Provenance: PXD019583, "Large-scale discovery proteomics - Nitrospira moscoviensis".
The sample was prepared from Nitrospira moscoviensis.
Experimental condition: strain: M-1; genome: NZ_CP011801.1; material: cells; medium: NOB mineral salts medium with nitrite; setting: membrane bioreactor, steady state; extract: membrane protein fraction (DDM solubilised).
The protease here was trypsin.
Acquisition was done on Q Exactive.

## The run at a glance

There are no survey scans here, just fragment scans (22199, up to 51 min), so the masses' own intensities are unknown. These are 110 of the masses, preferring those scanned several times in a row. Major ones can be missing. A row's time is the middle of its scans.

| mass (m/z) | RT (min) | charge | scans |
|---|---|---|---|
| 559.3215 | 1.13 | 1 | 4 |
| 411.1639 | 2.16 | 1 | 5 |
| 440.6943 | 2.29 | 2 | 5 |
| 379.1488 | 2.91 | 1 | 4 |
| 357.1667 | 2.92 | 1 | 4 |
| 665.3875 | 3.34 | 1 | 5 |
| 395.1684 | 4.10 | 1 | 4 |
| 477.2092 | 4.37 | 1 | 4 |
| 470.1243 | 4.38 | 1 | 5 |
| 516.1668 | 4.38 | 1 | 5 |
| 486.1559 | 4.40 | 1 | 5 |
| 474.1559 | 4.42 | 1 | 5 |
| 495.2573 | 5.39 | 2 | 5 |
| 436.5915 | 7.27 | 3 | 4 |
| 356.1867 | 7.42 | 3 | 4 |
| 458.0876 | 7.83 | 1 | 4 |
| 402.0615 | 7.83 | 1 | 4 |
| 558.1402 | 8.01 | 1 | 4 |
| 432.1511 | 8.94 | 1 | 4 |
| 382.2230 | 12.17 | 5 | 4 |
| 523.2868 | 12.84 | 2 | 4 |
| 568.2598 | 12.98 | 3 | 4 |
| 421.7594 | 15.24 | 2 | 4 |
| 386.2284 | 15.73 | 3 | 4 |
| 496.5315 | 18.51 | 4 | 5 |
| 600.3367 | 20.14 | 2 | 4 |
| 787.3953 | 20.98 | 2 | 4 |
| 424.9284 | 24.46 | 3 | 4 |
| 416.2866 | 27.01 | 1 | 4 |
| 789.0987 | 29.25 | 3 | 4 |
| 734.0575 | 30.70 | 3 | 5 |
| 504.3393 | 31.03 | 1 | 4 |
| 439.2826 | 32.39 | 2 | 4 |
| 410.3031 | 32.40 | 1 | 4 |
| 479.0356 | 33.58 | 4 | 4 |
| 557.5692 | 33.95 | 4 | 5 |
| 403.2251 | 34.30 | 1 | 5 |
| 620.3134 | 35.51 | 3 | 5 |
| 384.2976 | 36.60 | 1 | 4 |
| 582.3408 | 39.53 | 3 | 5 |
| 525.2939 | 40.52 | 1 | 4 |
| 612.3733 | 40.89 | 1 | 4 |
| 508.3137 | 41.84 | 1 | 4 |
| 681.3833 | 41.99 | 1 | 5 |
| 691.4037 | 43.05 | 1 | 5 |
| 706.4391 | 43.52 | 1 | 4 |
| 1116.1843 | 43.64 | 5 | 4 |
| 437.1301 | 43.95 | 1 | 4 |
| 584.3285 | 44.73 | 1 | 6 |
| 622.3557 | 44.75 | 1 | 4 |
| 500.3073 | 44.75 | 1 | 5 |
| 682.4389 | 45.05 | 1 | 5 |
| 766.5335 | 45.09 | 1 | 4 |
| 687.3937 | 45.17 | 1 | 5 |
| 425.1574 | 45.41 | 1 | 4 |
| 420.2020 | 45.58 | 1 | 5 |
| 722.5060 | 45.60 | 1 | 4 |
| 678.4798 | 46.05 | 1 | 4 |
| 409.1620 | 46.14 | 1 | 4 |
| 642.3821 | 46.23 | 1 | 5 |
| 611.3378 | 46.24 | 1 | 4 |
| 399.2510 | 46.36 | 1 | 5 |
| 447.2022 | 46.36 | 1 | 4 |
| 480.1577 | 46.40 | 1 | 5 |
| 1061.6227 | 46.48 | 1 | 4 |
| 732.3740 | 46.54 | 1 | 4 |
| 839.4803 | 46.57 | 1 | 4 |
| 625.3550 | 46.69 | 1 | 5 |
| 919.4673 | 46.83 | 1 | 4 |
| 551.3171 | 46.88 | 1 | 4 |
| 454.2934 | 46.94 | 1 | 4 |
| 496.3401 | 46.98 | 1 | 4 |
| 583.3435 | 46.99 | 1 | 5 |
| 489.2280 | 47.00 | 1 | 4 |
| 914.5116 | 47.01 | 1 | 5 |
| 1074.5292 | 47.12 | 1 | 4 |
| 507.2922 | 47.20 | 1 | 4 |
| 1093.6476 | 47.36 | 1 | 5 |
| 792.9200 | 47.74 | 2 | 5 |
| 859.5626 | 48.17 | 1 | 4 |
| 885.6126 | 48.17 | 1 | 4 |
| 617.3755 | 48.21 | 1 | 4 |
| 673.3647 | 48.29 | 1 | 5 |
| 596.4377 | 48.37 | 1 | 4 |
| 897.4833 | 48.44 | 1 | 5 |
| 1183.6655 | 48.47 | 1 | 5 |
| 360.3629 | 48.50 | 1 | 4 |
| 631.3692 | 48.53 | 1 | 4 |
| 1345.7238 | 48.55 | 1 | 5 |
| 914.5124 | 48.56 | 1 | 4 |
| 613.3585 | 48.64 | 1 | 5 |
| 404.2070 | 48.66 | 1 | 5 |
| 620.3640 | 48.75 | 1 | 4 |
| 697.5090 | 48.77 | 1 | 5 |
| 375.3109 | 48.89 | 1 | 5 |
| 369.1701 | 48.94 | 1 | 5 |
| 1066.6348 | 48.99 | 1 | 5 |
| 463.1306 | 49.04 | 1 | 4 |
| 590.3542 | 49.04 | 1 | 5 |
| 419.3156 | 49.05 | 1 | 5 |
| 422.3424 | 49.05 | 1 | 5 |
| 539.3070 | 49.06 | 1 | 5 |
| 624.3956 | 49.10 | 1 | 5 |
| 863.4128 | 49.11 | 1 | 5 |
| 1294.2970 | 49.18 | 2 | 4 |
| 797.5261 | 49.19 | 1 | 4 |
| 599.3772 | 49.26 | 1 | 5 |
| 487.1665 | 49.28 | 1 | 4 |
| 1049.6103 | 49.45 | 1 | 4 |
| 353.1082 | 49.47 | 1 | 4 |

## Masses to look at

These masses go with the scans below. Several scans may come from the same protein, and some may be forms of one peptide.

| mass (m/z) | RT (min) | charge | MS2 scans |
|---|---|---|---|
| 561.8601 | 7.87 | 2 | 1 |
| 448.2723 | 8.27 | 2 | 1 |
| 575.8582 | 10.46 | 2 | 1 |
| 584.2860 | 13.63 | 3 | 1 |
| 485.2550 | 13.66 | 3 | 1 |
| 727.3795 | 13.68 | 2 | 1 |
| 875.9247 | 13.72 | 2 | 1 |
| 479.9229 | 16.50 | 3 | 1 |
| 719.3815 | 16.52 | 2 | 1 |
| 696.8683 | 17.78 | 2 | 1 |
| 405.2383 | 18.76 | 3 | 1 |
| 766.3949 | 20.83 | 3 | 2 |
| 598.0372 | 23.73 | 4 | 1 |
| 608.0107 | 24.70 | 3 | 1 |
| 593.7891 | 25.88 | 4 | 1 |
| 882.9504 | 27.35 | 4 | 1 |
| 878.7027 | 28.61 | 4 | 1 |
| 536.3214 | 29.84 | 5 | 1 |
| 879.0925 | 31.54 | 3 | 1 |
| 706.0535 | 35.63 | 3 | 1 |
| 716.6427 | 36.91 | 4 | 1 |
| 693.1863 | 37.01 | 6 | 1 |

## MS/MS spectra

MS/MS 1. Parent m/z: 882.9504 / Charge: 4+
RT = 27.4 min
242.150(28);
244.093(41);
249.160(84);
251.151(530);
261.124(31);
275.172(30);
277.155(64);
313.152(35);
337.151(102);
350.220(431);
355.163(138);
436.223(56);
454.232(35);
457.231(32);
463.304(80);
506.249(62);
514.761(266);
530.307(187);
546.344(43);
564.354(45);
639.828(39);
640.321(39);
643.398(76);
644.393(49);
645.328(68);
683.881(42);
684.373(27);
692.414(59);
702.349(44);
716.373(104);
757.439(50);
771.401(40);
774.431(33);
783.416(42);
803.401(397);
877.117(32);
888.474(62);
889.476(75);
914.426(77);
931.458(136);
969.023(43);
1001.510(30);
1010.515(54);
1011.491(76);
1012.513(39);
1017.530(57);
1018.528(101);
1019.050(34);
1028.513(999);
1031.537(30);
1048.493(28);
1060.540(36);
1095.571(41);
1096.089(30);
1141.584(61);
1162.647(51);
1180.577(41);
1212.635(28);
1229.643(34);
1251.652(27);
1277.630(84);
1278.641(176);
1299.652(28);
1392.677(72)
Assignment: LHVLTQGKDGIFM[+15.9949]SWKDQQSALPQSADNQLR as its M+1 isotope
Estimated confidence: medium, 80%
Other possibilities: none
Marked peaks: 530.307 y4, 645.328 y5 +D, 716.373 y6 +A, 803.401 y7 +S, 931.458 y8 +Q, 1028.513 y9 +P, 514.761 y9++, 1141.584 y10 +L, 1212.635 y11 +A, 1299.652 y12 +S, 251.151 b2 +LH, 350.220 b3 +V, 463.304 b4 +L, 564.354 b5 +T, 692.414 b6 +Q, 1162.647 b11, 914.426 y8-NH3, 457.231 y8-H2O++, 1010.515 y9-H2O, 1011.491 y9-NH3, 506.249 y9-NH3++, 546.344 b5-H2O, 242.150 internal-QL, 244.093 internal-DQ, 313.152 internal-PQS

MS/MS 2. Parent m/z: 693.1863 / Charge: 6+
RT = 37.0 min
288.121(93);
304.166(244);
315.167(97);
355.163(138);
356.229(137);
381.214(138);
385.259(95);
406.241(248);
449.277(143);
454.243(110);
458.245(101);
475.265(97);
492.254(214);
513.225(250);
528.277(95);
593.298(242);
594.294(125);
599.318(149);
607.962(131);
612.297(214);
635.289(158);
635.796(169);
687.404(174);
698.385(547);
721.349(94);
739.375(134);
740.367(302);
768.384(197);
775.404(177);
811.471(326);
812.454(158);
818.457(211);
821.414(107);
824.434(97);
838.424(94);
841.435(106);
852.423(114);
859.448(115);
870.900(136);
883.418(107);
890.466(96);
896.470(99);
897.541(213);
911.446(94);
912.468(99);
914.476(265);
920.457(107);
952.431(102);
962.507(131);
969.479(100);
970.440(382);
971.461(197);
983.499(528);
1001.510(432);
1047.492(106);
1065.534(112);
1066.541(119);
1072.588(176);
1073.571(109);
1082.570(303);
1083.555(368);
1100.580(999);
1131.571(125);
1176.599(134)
Assignment: no reliable match

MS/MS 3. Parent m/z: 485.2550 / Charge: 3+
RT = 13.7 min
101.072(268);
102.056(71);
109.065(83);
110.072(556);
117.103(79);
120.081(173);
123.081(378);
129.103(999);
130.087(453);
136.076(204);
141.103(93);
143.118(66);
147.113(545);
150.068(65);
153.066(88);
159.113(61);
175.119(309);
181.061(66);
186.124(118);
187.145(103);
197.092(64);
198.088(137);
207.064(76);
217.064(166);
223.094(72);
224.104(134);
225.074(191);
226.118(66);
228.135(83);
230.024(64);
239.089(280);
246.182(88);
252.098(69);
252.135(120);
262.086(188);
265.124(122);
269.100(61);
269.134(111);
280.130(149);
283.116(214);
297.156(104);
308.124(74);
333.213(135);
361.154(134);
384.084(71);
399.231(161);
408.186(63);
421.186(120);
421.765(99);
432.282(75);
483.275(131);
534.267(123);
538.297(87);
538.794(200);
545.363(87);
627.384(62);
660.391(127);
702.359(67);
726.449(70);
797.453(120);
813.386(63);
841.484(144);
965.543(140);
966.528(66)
Assignment: M[+15.9949]NVQPAHDIVSVK
Estimated confidence: high, 99%
Other possibilities: none
Marked peaks: 147.113 y1 +K, 246.182 y2 +V, 333.213 y3 +S, 432.282 y4 +V, 545.363 y5 +I, 660.391 y6 +D, 797.453 y7 +H, 399.231 y7++, 965.543 y9 +PA, 483.275 y9++, 262.086 b2 +M[+15.9949]N, 361.154 b3 +V, 129.103 y1-H2O, 130.087 y1-NH3, 538.297 y10-H2O++, 538.794 y10-NH3++, 198.088 b2-CH4SO, 297.156 b3-CH4SO, 421.186 internal-PAHD, 534.267 internal-PAHDI, 101.072 imm Q, 110.072 imm H

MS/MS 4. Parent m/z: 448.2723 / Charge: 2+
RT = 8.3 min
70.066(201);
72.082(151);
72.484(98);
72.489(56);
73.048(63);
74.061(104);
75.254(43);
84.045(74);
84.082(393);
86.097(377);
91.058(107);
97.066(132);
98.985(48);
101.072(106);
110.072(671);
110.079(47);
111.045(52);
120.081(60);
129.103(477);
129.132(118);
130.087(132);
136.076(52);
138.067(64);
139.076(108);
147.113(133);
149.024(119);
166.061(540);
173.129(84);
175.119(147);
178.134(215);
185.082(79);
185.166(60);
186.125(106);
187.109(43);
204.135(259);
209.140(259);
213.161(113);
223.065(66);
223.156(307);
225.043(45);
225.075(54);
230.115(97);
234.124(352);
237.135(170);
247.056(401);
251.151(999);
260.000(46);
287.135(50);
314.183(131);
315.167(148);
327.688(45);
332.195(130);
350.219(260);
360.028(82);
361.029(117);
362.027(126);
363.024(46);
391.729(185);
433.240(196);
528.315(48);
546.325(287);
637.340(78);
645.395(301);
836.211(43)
Assignment: LHVLTQGK
Estimated confidence: high, 99%
Other possibilities: none
Marked peaks: 147.113 y1 +K, 204.135 y2 +G, 332.195 y3 +Q, 433.240 y4 +T, 546.325 y5 +L, 645.395 y6 +V, 391.729 y7++ +H, 251.151 b2 +LH, 350.219 b3 +V, 129.103 y1-H2O, 130.087 y1-NH3, 186.125 y2-H2O, 187.109 y2-NH3, 314.183 y3-H2O, 315.167 y3-NH3, 528.315 y5-H2O, 223.156 a2, 185.166 internal-VL-CO, 209.140 internal-HV-CO, 213.161 internal-VL, 230.115 internal-TQ, 237.135 internal-HV, 287.135 internal-TQG, 72.082 imm V, 74.061 imm T, 84.045 imm Q-NH3, 84.082 imm K-NH3, 86.097 imm L/I, 101.072 imm Q, 110.072 imm H

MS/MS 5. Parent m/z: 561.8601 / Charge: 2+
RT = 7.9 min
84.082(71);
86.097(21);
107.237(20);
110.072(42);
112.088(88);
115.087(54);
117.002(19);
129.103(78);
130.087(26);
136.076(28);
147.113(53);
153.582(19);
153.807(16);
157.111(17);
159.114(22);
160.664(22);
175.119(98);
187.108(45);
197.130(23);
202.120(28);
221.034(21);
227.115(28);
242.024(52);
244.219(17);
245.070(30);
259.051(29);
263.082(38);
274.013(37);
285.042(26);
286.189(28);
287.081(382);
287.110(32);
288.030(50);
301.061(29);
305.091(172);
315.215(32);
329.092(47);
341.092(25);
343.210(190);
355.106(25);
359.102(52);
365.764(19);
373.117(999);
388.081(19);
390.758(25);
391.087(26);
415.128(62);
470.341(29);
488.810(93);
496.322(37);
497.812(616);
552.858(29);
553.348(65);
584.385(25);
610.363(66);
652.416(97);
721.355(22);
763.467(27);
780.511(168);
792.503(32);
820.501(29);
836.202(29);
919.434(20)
Assignment: VSRPVAPIRK
Estimated confidence: high, 99%
Other possibilities: none
Marked peaks: 147.113 y1 +K, 584.385 y5, 780.511 y7 +PV, 390.758 y7++, 187.108 b2 +VS, 343.210 b3 +R, 610.363 b6 +PVA, 820.501 b8 +PI, 488.810 b9++ +R, 129.103 y1-H2O, 130.087 y1-NH3, 286.189 y2-NH3, 496.322 y4-NH3, 159.114 a2, 315.215 a3, 552.858 p-H2O++, 553.348 p-NH3++, 84.082 imm K-NH3, 86.097 imm L/I, 112.088 imm R-NH3

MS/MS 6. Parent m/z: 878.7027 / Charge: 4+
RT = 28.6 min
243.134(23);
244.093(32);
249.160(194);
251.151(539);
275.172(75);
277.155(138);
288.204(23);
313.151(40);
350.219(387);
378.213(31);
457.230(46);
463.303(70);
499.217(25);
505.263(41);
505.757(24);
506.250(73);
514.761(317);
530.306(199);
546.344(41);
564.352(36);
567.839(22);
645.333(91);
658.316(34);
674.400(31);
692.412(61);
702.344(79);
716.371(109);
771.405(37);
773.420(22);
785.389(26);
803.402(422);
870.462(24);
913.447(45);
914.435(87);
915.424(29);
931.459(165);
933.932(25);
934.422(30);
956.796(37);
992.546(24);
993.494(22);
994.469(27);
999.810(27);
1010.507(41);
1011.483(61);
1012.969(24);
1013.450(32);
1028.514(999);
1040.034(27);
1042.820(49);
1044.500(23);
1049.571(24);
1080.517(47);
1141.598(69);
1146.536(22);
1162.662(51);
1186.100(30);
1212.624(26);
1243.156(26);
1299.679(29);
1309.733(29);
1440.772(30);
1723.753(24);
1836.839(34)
Assignment: LHVLTQGKDGIFMSWKDQQSALPQSADNQLR
Estimated confidence: high, 99%
Other possibilities: none
Marked peaks: 288.204 y2 +LR, 530.306 y4 +NQ, 645.333 y5 +D, 716.371 y6 +A, 803.402 y7 +S, 931.459 y8 +Q, 1028.514 y9 +P, 514.761 y9++, 1141.598 y10 +L, 1299.679 y12 +SA, 251.151 b2 +LH, 350.219 b3 +V, 463.303 b4 +L, 564.352 b5 +T, 692.412 b6 +Q, 992.546 b9 +GKD, 1049.571 b10 +G, 1162.662 b11 +I, 1309.733 b12 +F, 1440.772 b13 +M, 1186.100 b21++, 785.389 y7-H2O, 913.447 y8-H2O, 914.435 y8-NH3, 457.230 y8-H2O++, 1010.507 y9-H2O, 1011.483 y9-NH3, 505.757 y9-H2O++, 506.250 y9-NH3++, 546.344 b5-H2O, 674.400 b6-H2O, 244.093 internal-DQ, 313.151 internal-PQS, 499.217 internal-PQSAD

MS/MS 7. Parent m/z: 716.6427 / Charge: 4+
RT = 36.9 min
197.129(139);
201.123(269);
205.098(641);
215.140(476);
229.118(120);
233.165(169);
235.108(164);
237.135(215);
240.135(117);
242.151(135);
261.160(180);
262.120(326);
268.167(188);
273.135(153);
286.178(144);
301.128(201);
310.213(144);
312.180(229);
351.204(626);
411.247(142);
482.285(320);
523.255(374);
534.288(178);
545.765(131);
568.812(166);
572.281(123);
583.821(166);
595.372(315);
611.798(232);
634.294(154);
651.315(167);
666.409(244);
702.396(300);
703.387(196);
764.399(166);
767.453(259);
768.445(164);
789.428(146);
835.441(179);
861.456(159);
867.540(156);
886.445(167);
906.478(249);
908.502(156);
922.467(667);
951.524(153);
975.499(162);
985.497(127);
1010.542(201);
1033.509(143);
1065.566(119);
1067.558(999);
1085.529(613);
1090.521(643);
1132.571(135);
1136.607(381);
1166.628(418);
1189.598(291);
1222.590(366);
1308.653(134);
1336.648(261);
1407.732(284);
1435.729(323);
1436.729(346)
Assignment: GTLSIAHSIANAYALTIVGGGETALAVHR
Estimated confidence: fairly high, 90%
Other possibilities: none
Marked peaks: 312.180 y2 +HR, 411.247 y3 +V, 482.285 y4 +A, 595.372 y5 +L, 666.409 y6 +A, 767.453 y7 +T, 1010.542 y10 +GGE, 1067.558 y11 +G, 534.288 y11++, 1166.628 y12 +V, 583.821 y12++, 951.524 b10, 1065.566 b11 +N, 1136.607 b12 +A, 568.812 b12++, 268.167 internal-ALT-H2O, 286.178 internal-ALT
Looks chimeric with: GFGFIRLDSGEDVFVHYSALQGDGFK [z=4] - 205.098 b2, 262.120 b3, 351.204 y3, 523.255 y5, 651.315 y6, 764.399 y7, 922.467 y9, 1085.529 y10, 1222.590 y11

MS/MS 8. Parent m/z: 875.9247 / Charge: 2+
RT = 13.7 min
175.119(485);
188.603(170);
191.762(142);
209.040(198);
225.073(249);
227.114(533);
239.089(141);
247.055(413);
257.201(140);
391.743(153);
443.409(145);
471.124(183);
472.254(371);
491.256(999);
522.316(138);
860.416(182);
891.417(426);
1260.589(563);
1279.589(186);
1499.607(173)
Assignment: SRVEGMVTPSTDQSTR
Estimated confidence: fairly high, 90%
Other possibilities: none
Marked peaks: 175.119 y1 +R, 491.256 y4 +QST, 891.417 y8, 1279.589 y12, 472.254 b4, 1260.589 b12, 227.114 b2-NH3

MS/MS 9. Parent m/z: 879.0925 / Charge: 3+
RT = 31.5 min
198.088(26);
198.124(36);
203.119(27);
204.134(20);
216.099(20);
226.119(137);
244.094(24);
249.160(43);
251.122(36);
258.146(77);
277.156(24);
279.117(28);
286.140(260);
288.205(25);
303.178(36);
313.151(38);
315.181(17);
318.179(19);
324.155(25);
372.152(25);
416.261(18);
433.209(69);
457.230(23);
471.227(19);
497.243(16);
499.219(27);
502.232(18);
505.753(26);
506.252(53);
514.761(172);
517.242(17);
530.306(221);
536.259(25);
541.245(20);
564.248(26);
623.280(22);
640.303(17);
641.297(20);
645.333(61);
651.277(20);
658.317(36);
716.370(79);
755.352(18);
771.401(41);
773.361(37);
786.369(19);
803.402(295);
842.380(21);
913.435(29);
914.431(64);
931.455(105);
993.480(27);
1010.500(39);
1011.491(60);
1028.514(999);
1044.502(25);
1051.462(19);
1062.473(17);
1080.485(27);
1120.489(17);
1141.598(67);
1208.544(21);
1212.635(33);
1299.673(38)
Relative to scan 6, this peptide measures about 876.53 Da lighter. Recurring here: that scan's y5, y6, y7, y8, y9, y9++, y10 and y12. Moved by the same mass: that scan's b11 to 286.140 (b3 here), b12 to 433.209 (b4 here), b13 to 564.248 (b5 here).
Assignment: DGIFMSWKDQQSALPQSADNQLR
Estimated confidence: high, 99%
Other possibilities: none
Marked peaks: 288.205 y2 +LR, 416.261 y3 +Q, 530.306 y4 +N, 645.333 y5 +D, 716.370 y6 +A, 803.402 y7 +S, 931.455 y8 +Q, 1028.514 y9 +P, 514.761 y9++, 1141.598 y10 +L, 1212.635 y11 +A, 1299.673 y12 +S, 286.140 b3 +DGI, 433.209 b4 +F, 564.248 b5 +M, 651.277 b6 +S, 1080.485 b9 +WKD, 1208.544 b10 +Q, 786.369 y7-NH3, 914.431 y8-NH3, 457.230 y8-H2O++, 1010.500 y9-H2O, 1011.491 y9-NH3, 505.753 y9-H2O++, 506.252 y9-NH3++, 1062.473 b9-H2O, 258.146 a3, 536.259 a5, 198.088 internal-QS-H2O, 198.124 internal-PQ-CO, 216.099 internal-QS, 226.119 internal-PQ, 244.094 internal-DQ, 251.122 internal-FM-CO, 279.117 internal-FM, 313.151 internal-PQS, 315.181 internal-WK, 318.179 internal-GIF, 372.152 internal-DQQ, 499.219 internal-PQSAD, 517.242 internal-SWKD

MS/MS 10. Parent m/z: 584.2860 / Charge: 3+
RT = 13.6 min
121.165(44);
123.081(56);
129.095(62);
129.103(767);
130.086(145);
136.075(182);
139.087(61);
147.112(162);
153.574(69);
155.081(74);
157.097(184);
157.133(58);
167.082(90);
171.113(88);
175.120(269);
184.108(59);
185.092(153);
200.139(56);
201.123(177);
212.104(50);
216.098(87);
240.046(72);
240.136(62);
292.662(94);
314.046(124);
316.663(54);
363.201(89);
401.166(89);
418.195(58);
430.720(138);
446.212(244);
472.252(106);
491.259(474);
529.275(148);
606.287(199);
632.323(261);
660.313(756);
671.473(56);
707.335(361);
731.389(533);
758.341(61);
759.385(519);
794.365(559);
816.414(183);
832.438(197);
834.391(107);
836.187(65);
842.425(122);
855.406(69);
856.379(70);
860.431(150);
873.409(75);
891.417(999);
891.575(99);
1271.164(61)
Same neutral mass as scan 8, in a different charge state and at about the same time. Shared peaks include that scan's b4, y1, y4 and y8.
Assignment: SRVEGMVTPSTDQSTR
Estimated confidence: high, 99%
Other possibilities: none
Marked peaks: 175.120 y1 +R, 363.201 y3 +ST, 491.259 y4 +Q, 606.287 y5 +D, 707.335 y6 +T, 794.365 y7 +S, 891.417 y8 +P, 446.212 y8++, 472.252 b4, 529.275 b5 +G, 660.313 b6 +M, 759.385 b7 +V, 860.431 b8 +T, 430.720 b8++, 873.409 y8-H2O, 842.425 b8-H2O, 632.323 a6, 731.389 a7, 832.438 a8, 157.097 internal-PS-CO, 167.082 internal-PS-H2O, 185.092 internal-PS, 201.123 internal-VT, 216.098 internal-QS, 401.166 internal-PSTD

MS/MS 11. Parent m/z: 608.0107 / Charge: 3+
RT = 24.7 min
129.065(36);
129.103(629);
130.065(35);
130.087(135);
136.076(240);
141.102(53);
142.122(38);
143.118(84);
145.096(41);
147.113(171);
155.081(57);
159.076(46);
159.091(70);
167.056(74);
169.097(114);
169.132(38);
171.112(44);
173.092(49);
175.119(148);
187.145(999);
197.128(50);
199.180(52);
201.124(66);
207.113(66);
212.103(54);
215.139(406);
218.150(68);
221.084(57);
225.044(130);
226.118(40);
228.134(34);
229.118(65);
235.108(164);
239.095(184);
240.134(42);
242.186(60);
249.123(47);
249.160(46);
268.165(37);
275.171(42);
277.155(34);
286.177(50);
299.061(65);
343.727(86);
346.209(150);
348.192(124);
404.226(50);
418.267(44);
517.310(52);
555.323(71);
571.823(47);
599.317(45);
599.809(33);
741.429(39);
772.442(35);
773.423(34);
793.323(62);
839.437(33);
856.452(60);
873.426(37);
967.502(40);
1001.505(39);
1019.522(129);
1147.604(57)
Assignment: TLAYLLKYDSVHGTLK
Estimated confidence: high, 99%
Other possibilities: none
Marked peaks: 147.113 y1 +K, 418.267 y4 +GTL, 555.323 y5 +H, 741.429 y7 +SV, 856.452 y8 +D, 1019.522 y9 +Y, 1147.604 y10 +K, 215.139 b2 +TL, 286.177 b3 +A, 129.103 y1-H2O, 130.087 y1-NH3, 242.186 y2-H2O, 201.124 y4-NH3++, 839.437 y8-NH3, 1001.505 y9-H2O, 197.128 b2-H2O, 268.165 b3-H2O, 187.145 a2, 159.076 internal-GT, 207.113 internal-AY-CO, 235.108 internal-AY, 249.160 internal-YL-CO, 277.155 internal-YL, 348.192 internal-LAY, 136.076 imm Y

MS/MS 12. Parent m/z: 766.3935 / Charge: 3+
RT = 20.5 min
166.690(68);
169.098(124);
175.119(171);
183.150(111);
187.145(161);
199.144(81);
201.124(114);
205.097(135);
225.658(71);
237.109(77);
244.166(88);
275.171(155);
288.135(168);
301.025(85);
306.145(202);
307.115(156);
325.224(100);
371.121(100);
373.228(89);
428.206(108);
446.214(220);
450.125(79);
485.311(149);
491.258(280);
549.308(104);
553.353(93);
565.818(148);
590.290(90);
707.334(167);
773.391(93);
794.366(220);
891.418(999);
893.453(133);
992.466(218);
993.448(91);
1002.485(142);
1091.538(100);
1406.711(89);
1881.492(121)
Compared with scan 10, the neutral mass is about 546.32 Da heavier. Shared peaks include scan 10's y1, y4, y6, y7, y8 and y8++.
Assignment: FGTIKSRVEGMVTPSTDQSTR
Estimated confidence: fairly high, 90%
Other possibilities: none
Marked peaks: 175.119 y1 +R, 491.258 y4 +QST, 707.334 y6 +TD, 794.366 y7 +S, 891.418 y8 +P, 446.214 y8++, 992.466 y9 +T, 1091.538 y10 +V, 205.097 b2 +FG, 306.145 b3 +T, 288.135 b3-H2O, 201.124 internal-VT

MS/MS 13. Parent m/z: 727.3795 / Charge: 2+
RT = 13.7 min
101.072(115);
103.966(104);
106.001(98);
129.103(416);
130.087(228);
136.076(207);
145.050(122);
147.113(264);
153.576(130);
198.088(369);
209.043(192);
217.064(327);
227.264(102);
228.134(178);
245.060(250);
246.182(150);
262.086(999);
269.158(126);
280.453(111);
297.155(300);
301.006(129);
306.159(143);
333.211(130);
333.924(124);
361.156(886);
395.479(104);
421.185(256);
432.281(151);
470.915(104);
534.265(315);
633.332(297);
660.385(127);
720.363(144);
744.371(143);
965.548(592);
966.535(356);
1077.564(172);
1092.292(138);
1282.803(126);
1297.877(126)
The same neutral mass as scan 3, in a different charge state and at about the same time. Shared peaks include scan 3's b2, b3, y1, y2, y3, y4, y6 and y9.
Assignment: M[+15.9949]NVQPAHDIVSVK
Estimated confidence: high, 99%
Other possibilities: none
Marked peaks: 147.113 y1 +K, 246.182 y2 +V, 333.211 y3 +S, 432.281 y4 +V, 660.385 y6 +DI, 965.548 y9 +PAH, 262.086 b2 +M[+15.9949]N, 361.156 b3 +V, 129.103 y1-H2O, 130.087 y1-NH3, 198.088 b2-CH4SO, 245.060 b2-NH3, 297.155 b3-CH4SO, 228.134 internal-VQ, 306.159 internal-PAH, 421.185 internal-PAHD, 534.265 internal-PAHDI, 633.332 internal-PAHDIV, 101.072 imm Q

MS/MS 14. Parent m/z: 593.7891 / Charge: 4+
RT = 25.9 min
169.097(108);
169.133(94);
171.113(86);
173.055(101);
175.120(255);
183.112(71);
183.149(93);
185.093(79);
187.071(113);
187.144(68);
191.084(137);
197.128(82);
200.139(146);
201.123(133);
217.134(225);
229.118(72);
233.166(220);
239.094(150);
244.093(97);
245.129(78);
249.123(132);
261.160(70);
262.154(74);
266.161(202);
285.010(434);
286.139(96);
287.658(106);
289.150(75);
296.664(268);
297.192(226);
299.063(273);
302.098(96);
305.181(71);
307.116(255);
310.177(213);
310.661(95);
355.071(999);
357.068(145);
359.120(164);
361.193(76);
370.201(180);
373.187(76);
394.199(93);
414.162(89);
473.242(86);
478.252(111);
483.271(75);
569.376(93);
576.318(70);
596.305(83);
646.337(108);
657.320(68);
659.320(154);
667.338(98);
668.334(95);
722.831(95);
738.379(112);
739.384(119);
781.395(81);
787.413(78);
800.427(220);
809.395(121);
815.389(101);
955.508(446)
Assignment: HKPSSMFLGDADMPAKWYYK
Estimated confidence: fairly high, 90%
Other possibilities: none
Marked peaks: 310.177 y2 +YK, 473.242 y3 +Y, 659.320 y4 +W, 787.413 y5 +K, 955.508 y7 +PA, 478.252 y7++, 722.831 y12++, 266.161 b2 +HK, 815.389 b7
Looks chimeric with: KGDKLYQIDPVPFQAAYQSAK [z=4] - 305.181 y3, 596.305 y5, 667.338 y6, 738.379 y7

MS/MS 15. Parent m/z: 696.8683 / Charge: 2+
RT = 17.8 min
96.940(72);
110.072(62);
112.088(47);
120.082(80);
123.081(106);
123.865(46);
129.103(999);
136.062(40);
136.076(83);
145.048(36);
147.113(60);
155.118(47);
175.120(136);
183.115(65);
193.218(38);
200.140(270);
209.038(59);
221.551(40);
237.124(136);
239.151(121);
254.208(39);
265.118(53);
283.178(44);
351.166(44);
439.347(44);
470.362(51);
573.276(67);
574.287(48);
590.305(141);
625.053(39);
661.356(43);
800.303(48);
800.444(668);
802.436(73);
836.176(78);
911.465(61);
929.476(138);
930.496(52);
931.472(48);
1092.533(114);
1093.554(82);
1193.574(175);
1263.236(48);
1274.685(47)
Assignment: AKTYEPIPNGFR
Estimated confidence: high, 99%
Other possibilities: none
Marked peaks: 175.120 y1 +R, 590.305 y5, 800.444 y7 +PI, 929.476 y8 +E, 1092.533 y9 +Y, 1193.574 y10 +T, 661.356 y11++ +K, 200.140 b2 +AK, 573.276 y5-NH3, 911.465 y8-H2O, 183.115 b2-NH3, 283.178 b3-H2O, 237.124 internal-TY-CO, 265.118 internal-TY, 112.088 imm R-NH3, 120.082 imm F, 136.076 imm Y

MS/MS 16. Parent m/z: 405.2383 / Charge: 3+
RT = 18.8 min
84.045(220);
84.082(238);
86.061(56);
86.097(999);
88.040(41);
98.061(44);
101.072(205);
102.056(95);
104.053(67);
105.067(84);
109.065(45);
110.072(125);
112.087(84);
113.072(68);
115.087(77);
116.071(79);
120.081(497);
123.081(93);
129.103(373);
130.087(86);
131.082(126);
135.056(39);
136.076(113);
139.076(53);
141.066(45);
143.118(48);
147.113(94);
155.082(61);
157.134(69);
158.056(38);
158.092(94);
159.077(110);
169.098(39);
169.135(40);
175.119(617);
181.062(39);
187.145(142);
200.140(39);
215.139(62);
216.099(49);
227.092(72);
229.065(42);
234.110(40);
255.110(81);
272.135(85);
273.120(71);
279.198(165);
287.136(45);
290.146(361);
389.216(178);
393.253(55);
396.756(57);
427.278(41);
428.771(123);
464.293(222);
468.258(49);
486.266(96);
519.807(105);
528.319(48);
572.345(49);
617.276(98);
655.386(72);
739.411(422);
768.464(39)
Assignment: ASQAALDLLRR
Estimated confidence: fairly high, 90%
Other possibilities: none
Marked peaks: 175.119 y1 +R, 279.198 y4++ +LLR, 393.253 y6++ +LD, 428.771 y7++ +A, 464.293 y8++ +A, 528.319 y9++ +Q, 159.077 b2 +AS, 287.136 b3 +Q, 158.092 y1-NH3, 427.278 y3-NH3, 655.386 y5-NH3, 768.464 y6-NH3, 519.807 y9-NH3++, 141.066 b2-H2O, 131.082 a2, 84.045 imm Q-NH3, 86.097 imm L/I, 88.040 imm D, 101.072 imm Q, 112.087 imm R-NH3

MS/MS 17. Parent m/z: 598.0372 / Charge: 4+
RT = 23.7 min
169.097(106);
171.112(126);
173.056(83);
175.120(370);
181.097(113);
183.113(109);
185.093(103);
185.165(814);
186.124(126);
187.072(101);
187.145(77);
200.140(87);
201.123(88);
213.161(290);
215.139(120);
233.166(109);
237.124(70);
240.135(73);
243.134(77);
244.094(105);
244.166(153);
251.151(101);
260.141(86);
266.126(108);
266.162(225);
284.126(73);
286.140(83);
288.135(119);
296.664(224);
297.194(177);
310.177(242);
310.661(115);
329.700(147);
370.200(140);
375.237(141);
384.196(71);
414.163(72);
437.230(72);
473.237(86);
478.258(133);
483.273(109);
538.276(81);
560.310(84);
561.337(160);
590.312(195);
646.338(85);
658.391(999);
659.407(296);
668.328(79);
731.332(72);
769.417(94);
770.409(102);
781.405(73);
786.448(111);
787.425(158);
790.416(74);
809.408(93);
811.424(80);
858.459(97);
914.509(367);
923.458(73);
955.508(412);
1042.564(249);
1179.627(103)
Assignment: HKPSSMFLGDADM[+15.9949]PAKWYYK as its M+1 isotope
Estimated confidence: low, 55%
Other possibilities: HKPSSM[+15.9949]FLGDADMPAKWYYK as its M+1 isotope [very low, 30%]
Marked peaks (top candidate): 310.177 y2 +YK, 473.237 y3 +Y, 237.124 y3++, 787.425 y5 +KW, 858.459 y6 +A, 955.508 y7 +P, 478.258 y7++, 266.162 b2 +HK, 668.328 b6, 260.141 b5-H2O++

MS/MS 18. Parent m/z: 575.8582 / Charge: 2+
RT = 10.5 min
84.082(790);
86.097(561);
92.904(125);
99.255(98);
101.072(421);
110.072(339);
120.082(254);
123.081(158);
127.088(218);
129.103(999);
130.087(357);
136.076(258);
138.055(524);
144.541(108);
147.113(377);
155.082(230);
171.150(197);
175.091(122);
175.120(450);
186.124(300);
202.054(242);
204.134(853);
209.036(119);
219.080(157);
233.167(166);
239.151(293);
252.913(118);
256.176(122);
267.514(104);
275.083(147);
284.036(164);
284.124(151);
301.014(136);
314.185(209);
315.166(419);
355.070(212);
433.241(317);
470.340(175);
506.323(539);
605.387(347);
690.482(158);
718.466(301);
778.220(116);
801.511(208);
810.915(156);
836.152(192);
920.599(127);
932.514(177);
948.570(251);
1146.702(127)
Against scan 4, the neutral mass is about 255.17 Da heavier. Recurring here: scan 4's y1, y2 and y4. Moved by the same mass: that scan's b2 to 506.323 (b4 here), b3 to 605.387 (b5 here).
Assignment: VRLHVLTQGK
Estimated confidence: high, 99%
Other possibilities: none
Marked peaks: 147.113 y1 +K, 204.134 y2 +G, 433.241 y4 +TQ, 256.176 b2 +VR, 506.323 b4 +LH, 605.387 b5 +V, 718.466 b6 +L, 129.103 y1-H2O, 130.087 y1-NH3, 186.124 y2-H2O, 314.185 y3-H2O, 315.166 y3-NH3, 239.151 b2-NH3, 801.511 b7-H2O, 690.482 a6, 84.082 imm K-NH3, 86.097 imm L/I, 101.072 imm Q, 110.072 imm H

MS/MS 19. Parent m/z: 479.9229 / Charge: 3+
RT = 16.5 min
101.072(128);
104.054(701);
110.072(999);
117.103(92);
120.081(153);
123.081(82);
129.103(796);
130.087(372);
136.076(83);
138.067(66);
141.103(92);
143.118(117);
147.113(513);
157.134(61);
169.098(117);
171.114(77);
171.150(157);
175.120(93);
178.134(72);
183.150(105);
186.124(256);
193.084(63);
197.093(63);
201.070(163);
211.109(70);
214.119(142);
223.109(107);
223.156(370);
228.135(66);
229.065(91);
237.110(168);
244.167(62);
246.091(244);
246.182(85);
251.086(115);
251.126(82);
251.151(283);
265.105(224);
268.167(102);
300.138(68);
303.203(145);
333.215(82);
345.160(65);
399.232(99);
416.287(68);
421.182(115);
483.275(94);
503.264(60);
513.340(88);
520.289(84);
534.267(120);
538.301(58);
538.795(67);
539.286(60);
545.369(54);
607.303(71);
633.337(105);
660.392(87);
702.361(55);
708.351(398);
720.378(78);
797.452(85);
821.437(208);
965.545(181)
Relative to scan 3, this peptide measures about 16.00 Da lighter. Shared peaks include scan 3's y2, y3, y5, y6, y7, y7++, y9 and y9++. Shifted by that mass: scan 3's b2 to 246.091, b3 to 345.160.
Assignment: MNVQPAHDIVSVK
Estimated confidence: high, 99%
Other possibilities: none
Marked peaks: 147.113 y1 +K, 246.182 y2 +V, 333.215 y3 +S, 545.369 y5 +IV, 660.392 y6 +D, 797.452 y7 +H, 399.232 y7++, 965.545 y9 +PA, 483.275 y9++, 246.091 b2 +MN, 345.160 b3 +V, 129.103 y1-H2O, 130.087 y1-NH3, 538.301 y10-H2O++, 538.795 y10-NH3++, 229.065 b2-NH3, 421.182 internal-PAHD, 534.267 internal-PAHDI, 633.337 internal-PAHDIV, 101.072 imm Q, 104.054 imm M, 110.072 imm H

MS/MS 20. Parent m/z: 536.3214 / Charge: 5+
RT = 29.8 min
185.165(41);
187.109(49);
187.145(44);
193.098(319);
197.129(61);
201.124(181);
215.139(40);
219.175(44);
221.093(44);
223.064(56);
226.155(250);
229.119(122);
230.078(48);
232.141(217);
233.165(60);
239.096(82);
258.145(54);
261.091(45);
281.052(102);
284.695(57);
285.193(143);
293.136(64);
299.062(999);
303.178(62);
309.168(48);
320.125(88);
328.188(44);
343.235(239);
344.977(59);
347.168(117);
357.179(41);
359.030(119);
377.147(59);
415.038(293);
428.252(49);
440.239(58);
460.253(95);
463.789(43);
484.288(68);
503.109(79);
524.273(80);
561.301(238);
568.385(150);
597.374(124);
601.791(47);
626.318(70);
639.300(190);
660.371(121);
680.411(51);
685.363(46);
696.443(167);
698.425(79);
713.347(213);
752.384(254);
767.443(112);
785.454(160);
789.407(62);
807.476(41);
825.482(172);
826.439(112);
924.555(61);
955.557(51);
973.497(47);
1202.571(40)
Assignment: unknown
Part of the spectrum fits: GYSVNDFLSWHQR [z=3] - 221.093 b2, 303.178 y2, 440.239 y3, 626.318 y4, 713.347 y5, 973.497 y7, 1202.571 y9

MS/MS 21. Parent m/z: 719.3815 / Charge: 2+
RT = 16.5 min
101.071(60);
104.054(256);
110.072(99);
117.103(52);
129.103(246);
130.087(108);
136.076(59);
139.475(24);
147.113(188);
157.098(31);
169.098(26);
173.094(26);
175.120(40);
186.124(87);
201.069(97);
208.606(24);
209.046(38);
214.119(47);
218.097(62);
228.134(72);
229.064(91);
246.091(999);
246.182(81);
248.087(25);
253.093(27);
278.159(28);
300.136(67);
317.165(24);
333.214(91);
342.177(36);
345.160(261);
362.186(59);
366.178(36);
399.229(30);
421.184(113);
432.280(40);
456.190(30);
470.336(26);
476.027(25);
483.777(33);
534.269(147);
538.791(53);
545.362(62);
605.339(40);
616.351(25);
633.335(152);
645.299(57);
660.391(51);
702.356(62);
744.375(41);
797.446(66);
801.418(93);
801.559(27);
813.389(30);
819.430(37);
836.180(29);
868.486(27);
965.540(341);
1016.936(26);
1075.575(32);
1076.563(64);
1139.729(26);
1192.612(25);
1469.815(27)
Same neutral mass as scan 19, at another charge and at about the same time. The peaks in common include that scan's y1, y2, y3, y5, y6, y7, y7++ and y9.
Assignment: MNVQPAHDIVSVK
Estimated confidence: high, 99%
Other possibilities: none
Marked peaks: 147.113 y1 +K, 246.182 y2 +V, 333.214 y3 +S, 432.280 y4 +V, 545.362 y5 +I, 660.391 y6 +D, 797.446 y7 +H, 399.229 y7++, 868.486 y8 +A, 965.540 y9 +P, 246.091 b2 +MN, 345.160 b3 +V, 129.103 y1-H2O, 130.087 y1-NH3, 1075.575 y10-H2O, 1076.563 y10-NH3, 538.791 y10-NH3++, 229.064 b2-NH3, 456.190 b4-NH3, 218.097 a2, 317.165 a3, 169.098 internal-PA, 186.124 internal-NV-CO, 214.119 internal-NV, 228.134 internal-VQ, 253.093 internal-HD, 342.177 internal-NVQ, 366.178 internal-HDI, 421.184 internal-PAHD, 534.269 internal-PAHDI, 633.335 internal-PAHDIV, 101.071 imm Q, 104.054 imm M, 110.072 imm H

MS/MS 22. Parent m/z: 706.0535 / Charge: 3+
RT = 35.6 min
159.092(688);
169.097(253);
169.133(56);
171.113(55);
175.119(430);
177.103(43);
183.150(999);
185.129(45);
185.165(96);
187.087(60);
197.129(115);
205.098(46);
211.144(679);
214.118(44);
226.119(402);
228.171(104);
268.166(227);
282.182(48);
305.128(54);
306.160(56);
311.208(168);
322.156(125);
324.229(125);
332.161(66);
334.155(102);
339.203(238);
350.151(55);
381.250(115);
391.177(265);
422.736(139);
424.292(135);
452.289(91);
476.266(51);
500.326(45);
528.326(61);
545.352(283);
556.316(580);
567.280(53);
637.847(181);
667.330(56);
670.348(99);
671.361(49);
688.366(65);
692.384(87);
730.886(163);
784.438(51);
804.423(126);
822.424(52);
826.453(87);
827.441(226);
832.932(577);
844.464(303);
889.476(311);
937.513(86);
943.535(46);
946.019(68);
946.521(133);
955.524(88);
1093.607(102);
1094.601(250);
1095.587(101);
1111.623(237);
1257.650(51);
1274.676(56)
Assignment: GAPLLGFWYPAVPSDTLRR
Estimated confidence: high, 99%
Other possibilities: none
Marked peaks: 175.119 y1 +R, 545.352 y4 +TLR, 844.464 y7 +PSD, 422.736 y7++, 943.535 y8 +V, 1111.623 y10 +PA, 556.316 y10++, 1274.676 y11 +Y, 637.847 y11++, 730.886 y12++ +W, 804.423 y13++ +F, 832.932 y14++ +G, 889.476 y15++ +L, 946.019 y16++ +L, 226.119 b3 +GAP, 339.203 b4 +L, 452.289 b5 +L, 528.326 y4-NH3, 826.453 y7-H2O, 827.441 y7-NH3, 1093.607 y10-H2O, 1094.601 y10-NH3, 1257.650 y11-NH3, 311.208 a4, 424.292 a5, 169.097 internal-AP, 169.133 internal-VP-CO, 171.113 internal-LG, 177.103 internal-GF-CO, 183.150 internal-PL-CO, 197.129 internal-VP, 205.098 internal-GF, 211.144 internal-PL, 268.166 internal-PAV, 282.182 internal-APL, 306.160 internal-FW-CO, 322.156 internal-WY-CO, 324.229 internal-PLL, 332.161 internal-YPA, 334.155 internal-FW, 350.151 internal-WY, 381.250 internal-PLLG, 391.177 internal-GFW, 567.280 internal-PAVPSD, 670.348 internal-PSDTLR, 159.092 imm W, 946.521 y16++ iso1

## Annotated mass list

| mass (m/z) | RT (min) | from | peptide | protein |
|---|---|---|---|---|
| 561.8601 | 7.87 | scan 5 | VSRPVAPIRK | Uncharacterized protein (A0A0K2GA63) |
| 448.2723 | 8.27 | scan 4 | LHVLTQGK | Lipoprotein (A0A0K2G9E7) |
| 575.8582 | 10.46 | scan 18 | VRLHVLTQGK | Lipoprotein (A0A0K2G9E7) |
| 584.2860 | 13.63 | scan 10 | SRVEGMVTPSTDQSTR | Lipoprotein (A0A0K2G9E7) |
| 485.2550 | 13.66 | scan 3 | M[+15.9949]NVQPAHDIVSVK | Rieske iron-sulfur protein (A0A0K2GIW0) |
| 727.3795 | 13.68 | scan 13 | M[+15.9949]NVQPAHDIVSVK | Rieske iron-sulfur protein (A0A0K2GIW0) |
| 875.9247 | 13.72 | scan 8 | SRVEGMVTPSTDQSTR | Lipoprotein (A0A0K2G9E7) |
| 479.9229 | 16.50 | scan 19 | MNVQPAHDIVSVK | Rieske iron-sulfur protein (A0A0K2GIW0) |
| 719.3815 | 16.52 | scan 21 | MNVQPAHDIVSVK | Rieske iron-sulfur protein (A0A0K2GIW0) |
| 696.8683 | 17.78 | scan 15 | AKTYEPIPNGFR | Rieske iron-sulfur protein (A0A0K2GIW0) |
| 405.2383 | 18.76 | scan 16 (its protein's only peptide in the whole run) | ASQAALDLLRR | cinA (rests on one peptide) |
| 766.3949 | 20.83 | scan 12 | FGTIKSRVEGMVTPSTDQSTR | Lipoprotein (A0A0K2G9E7) |
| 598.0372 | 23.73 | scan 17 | HKPSSMFLGDADM[+15.9949]PAKWYYK as its M+1 isotope (site uncertain) | Rieske iron-sulfur protein (A0A0K2GIW0) |
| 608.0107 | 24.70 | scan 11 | TLAYLLKYDSVHGTLK | gapA |
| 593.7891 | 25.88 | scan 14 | HKPSSMFLGDADMPAKWYYK | Rieske iron-sulfur protein (A0A0K2GIW0) |
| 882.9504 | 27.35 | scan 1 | LHVLTQGKDGIFM[+15.9949]SWKDQQSALPQSADNQLR as its M+1 isotope (uncertain) | Lipoprotein (A0A0K2G9E7), if the peptide is right |
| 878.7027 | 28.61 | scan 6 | LHVLTQGKDGIFMSWKDQQSALPQSADNQLR | Lipoprotein (A0A0K2G9E7) |
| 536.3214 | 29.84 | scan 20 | not assigned | - |
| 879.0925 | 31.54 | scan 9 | DGIFMSWKDQQSALPQSADNQLR | Lipoprotein (A0A0K2G9E7) |
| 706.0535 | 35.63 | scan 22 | GAPLLGFWYPAVPSDTLRR | Rieske iron-sulfur protein (A0A0K2GIW0) |
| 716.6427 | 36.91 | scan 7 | GTLSIAHSIANAYALTIVGGGETALAVHR | pgk |
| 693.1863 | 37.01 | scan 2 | not assigned | - |

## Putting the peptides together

- Scans 3, 13, 14, 15, 17, 19, 21 and 22: 4 peptides of Rieske iron-sulfur protein (NITMOv2_4519, A0A0K2GIW0). These scans cover residues 1-32, 195-206 and 312-331 of its 360 residues.
- Scans 4, 6, 8, 9, 10, 12 and 18: 6 peptides of Lipoprotein (NITMOv2_1165, A0A0K2G9E7). These scans cover residues 83-136 of its 145 residues. Scan 1 may belong here too.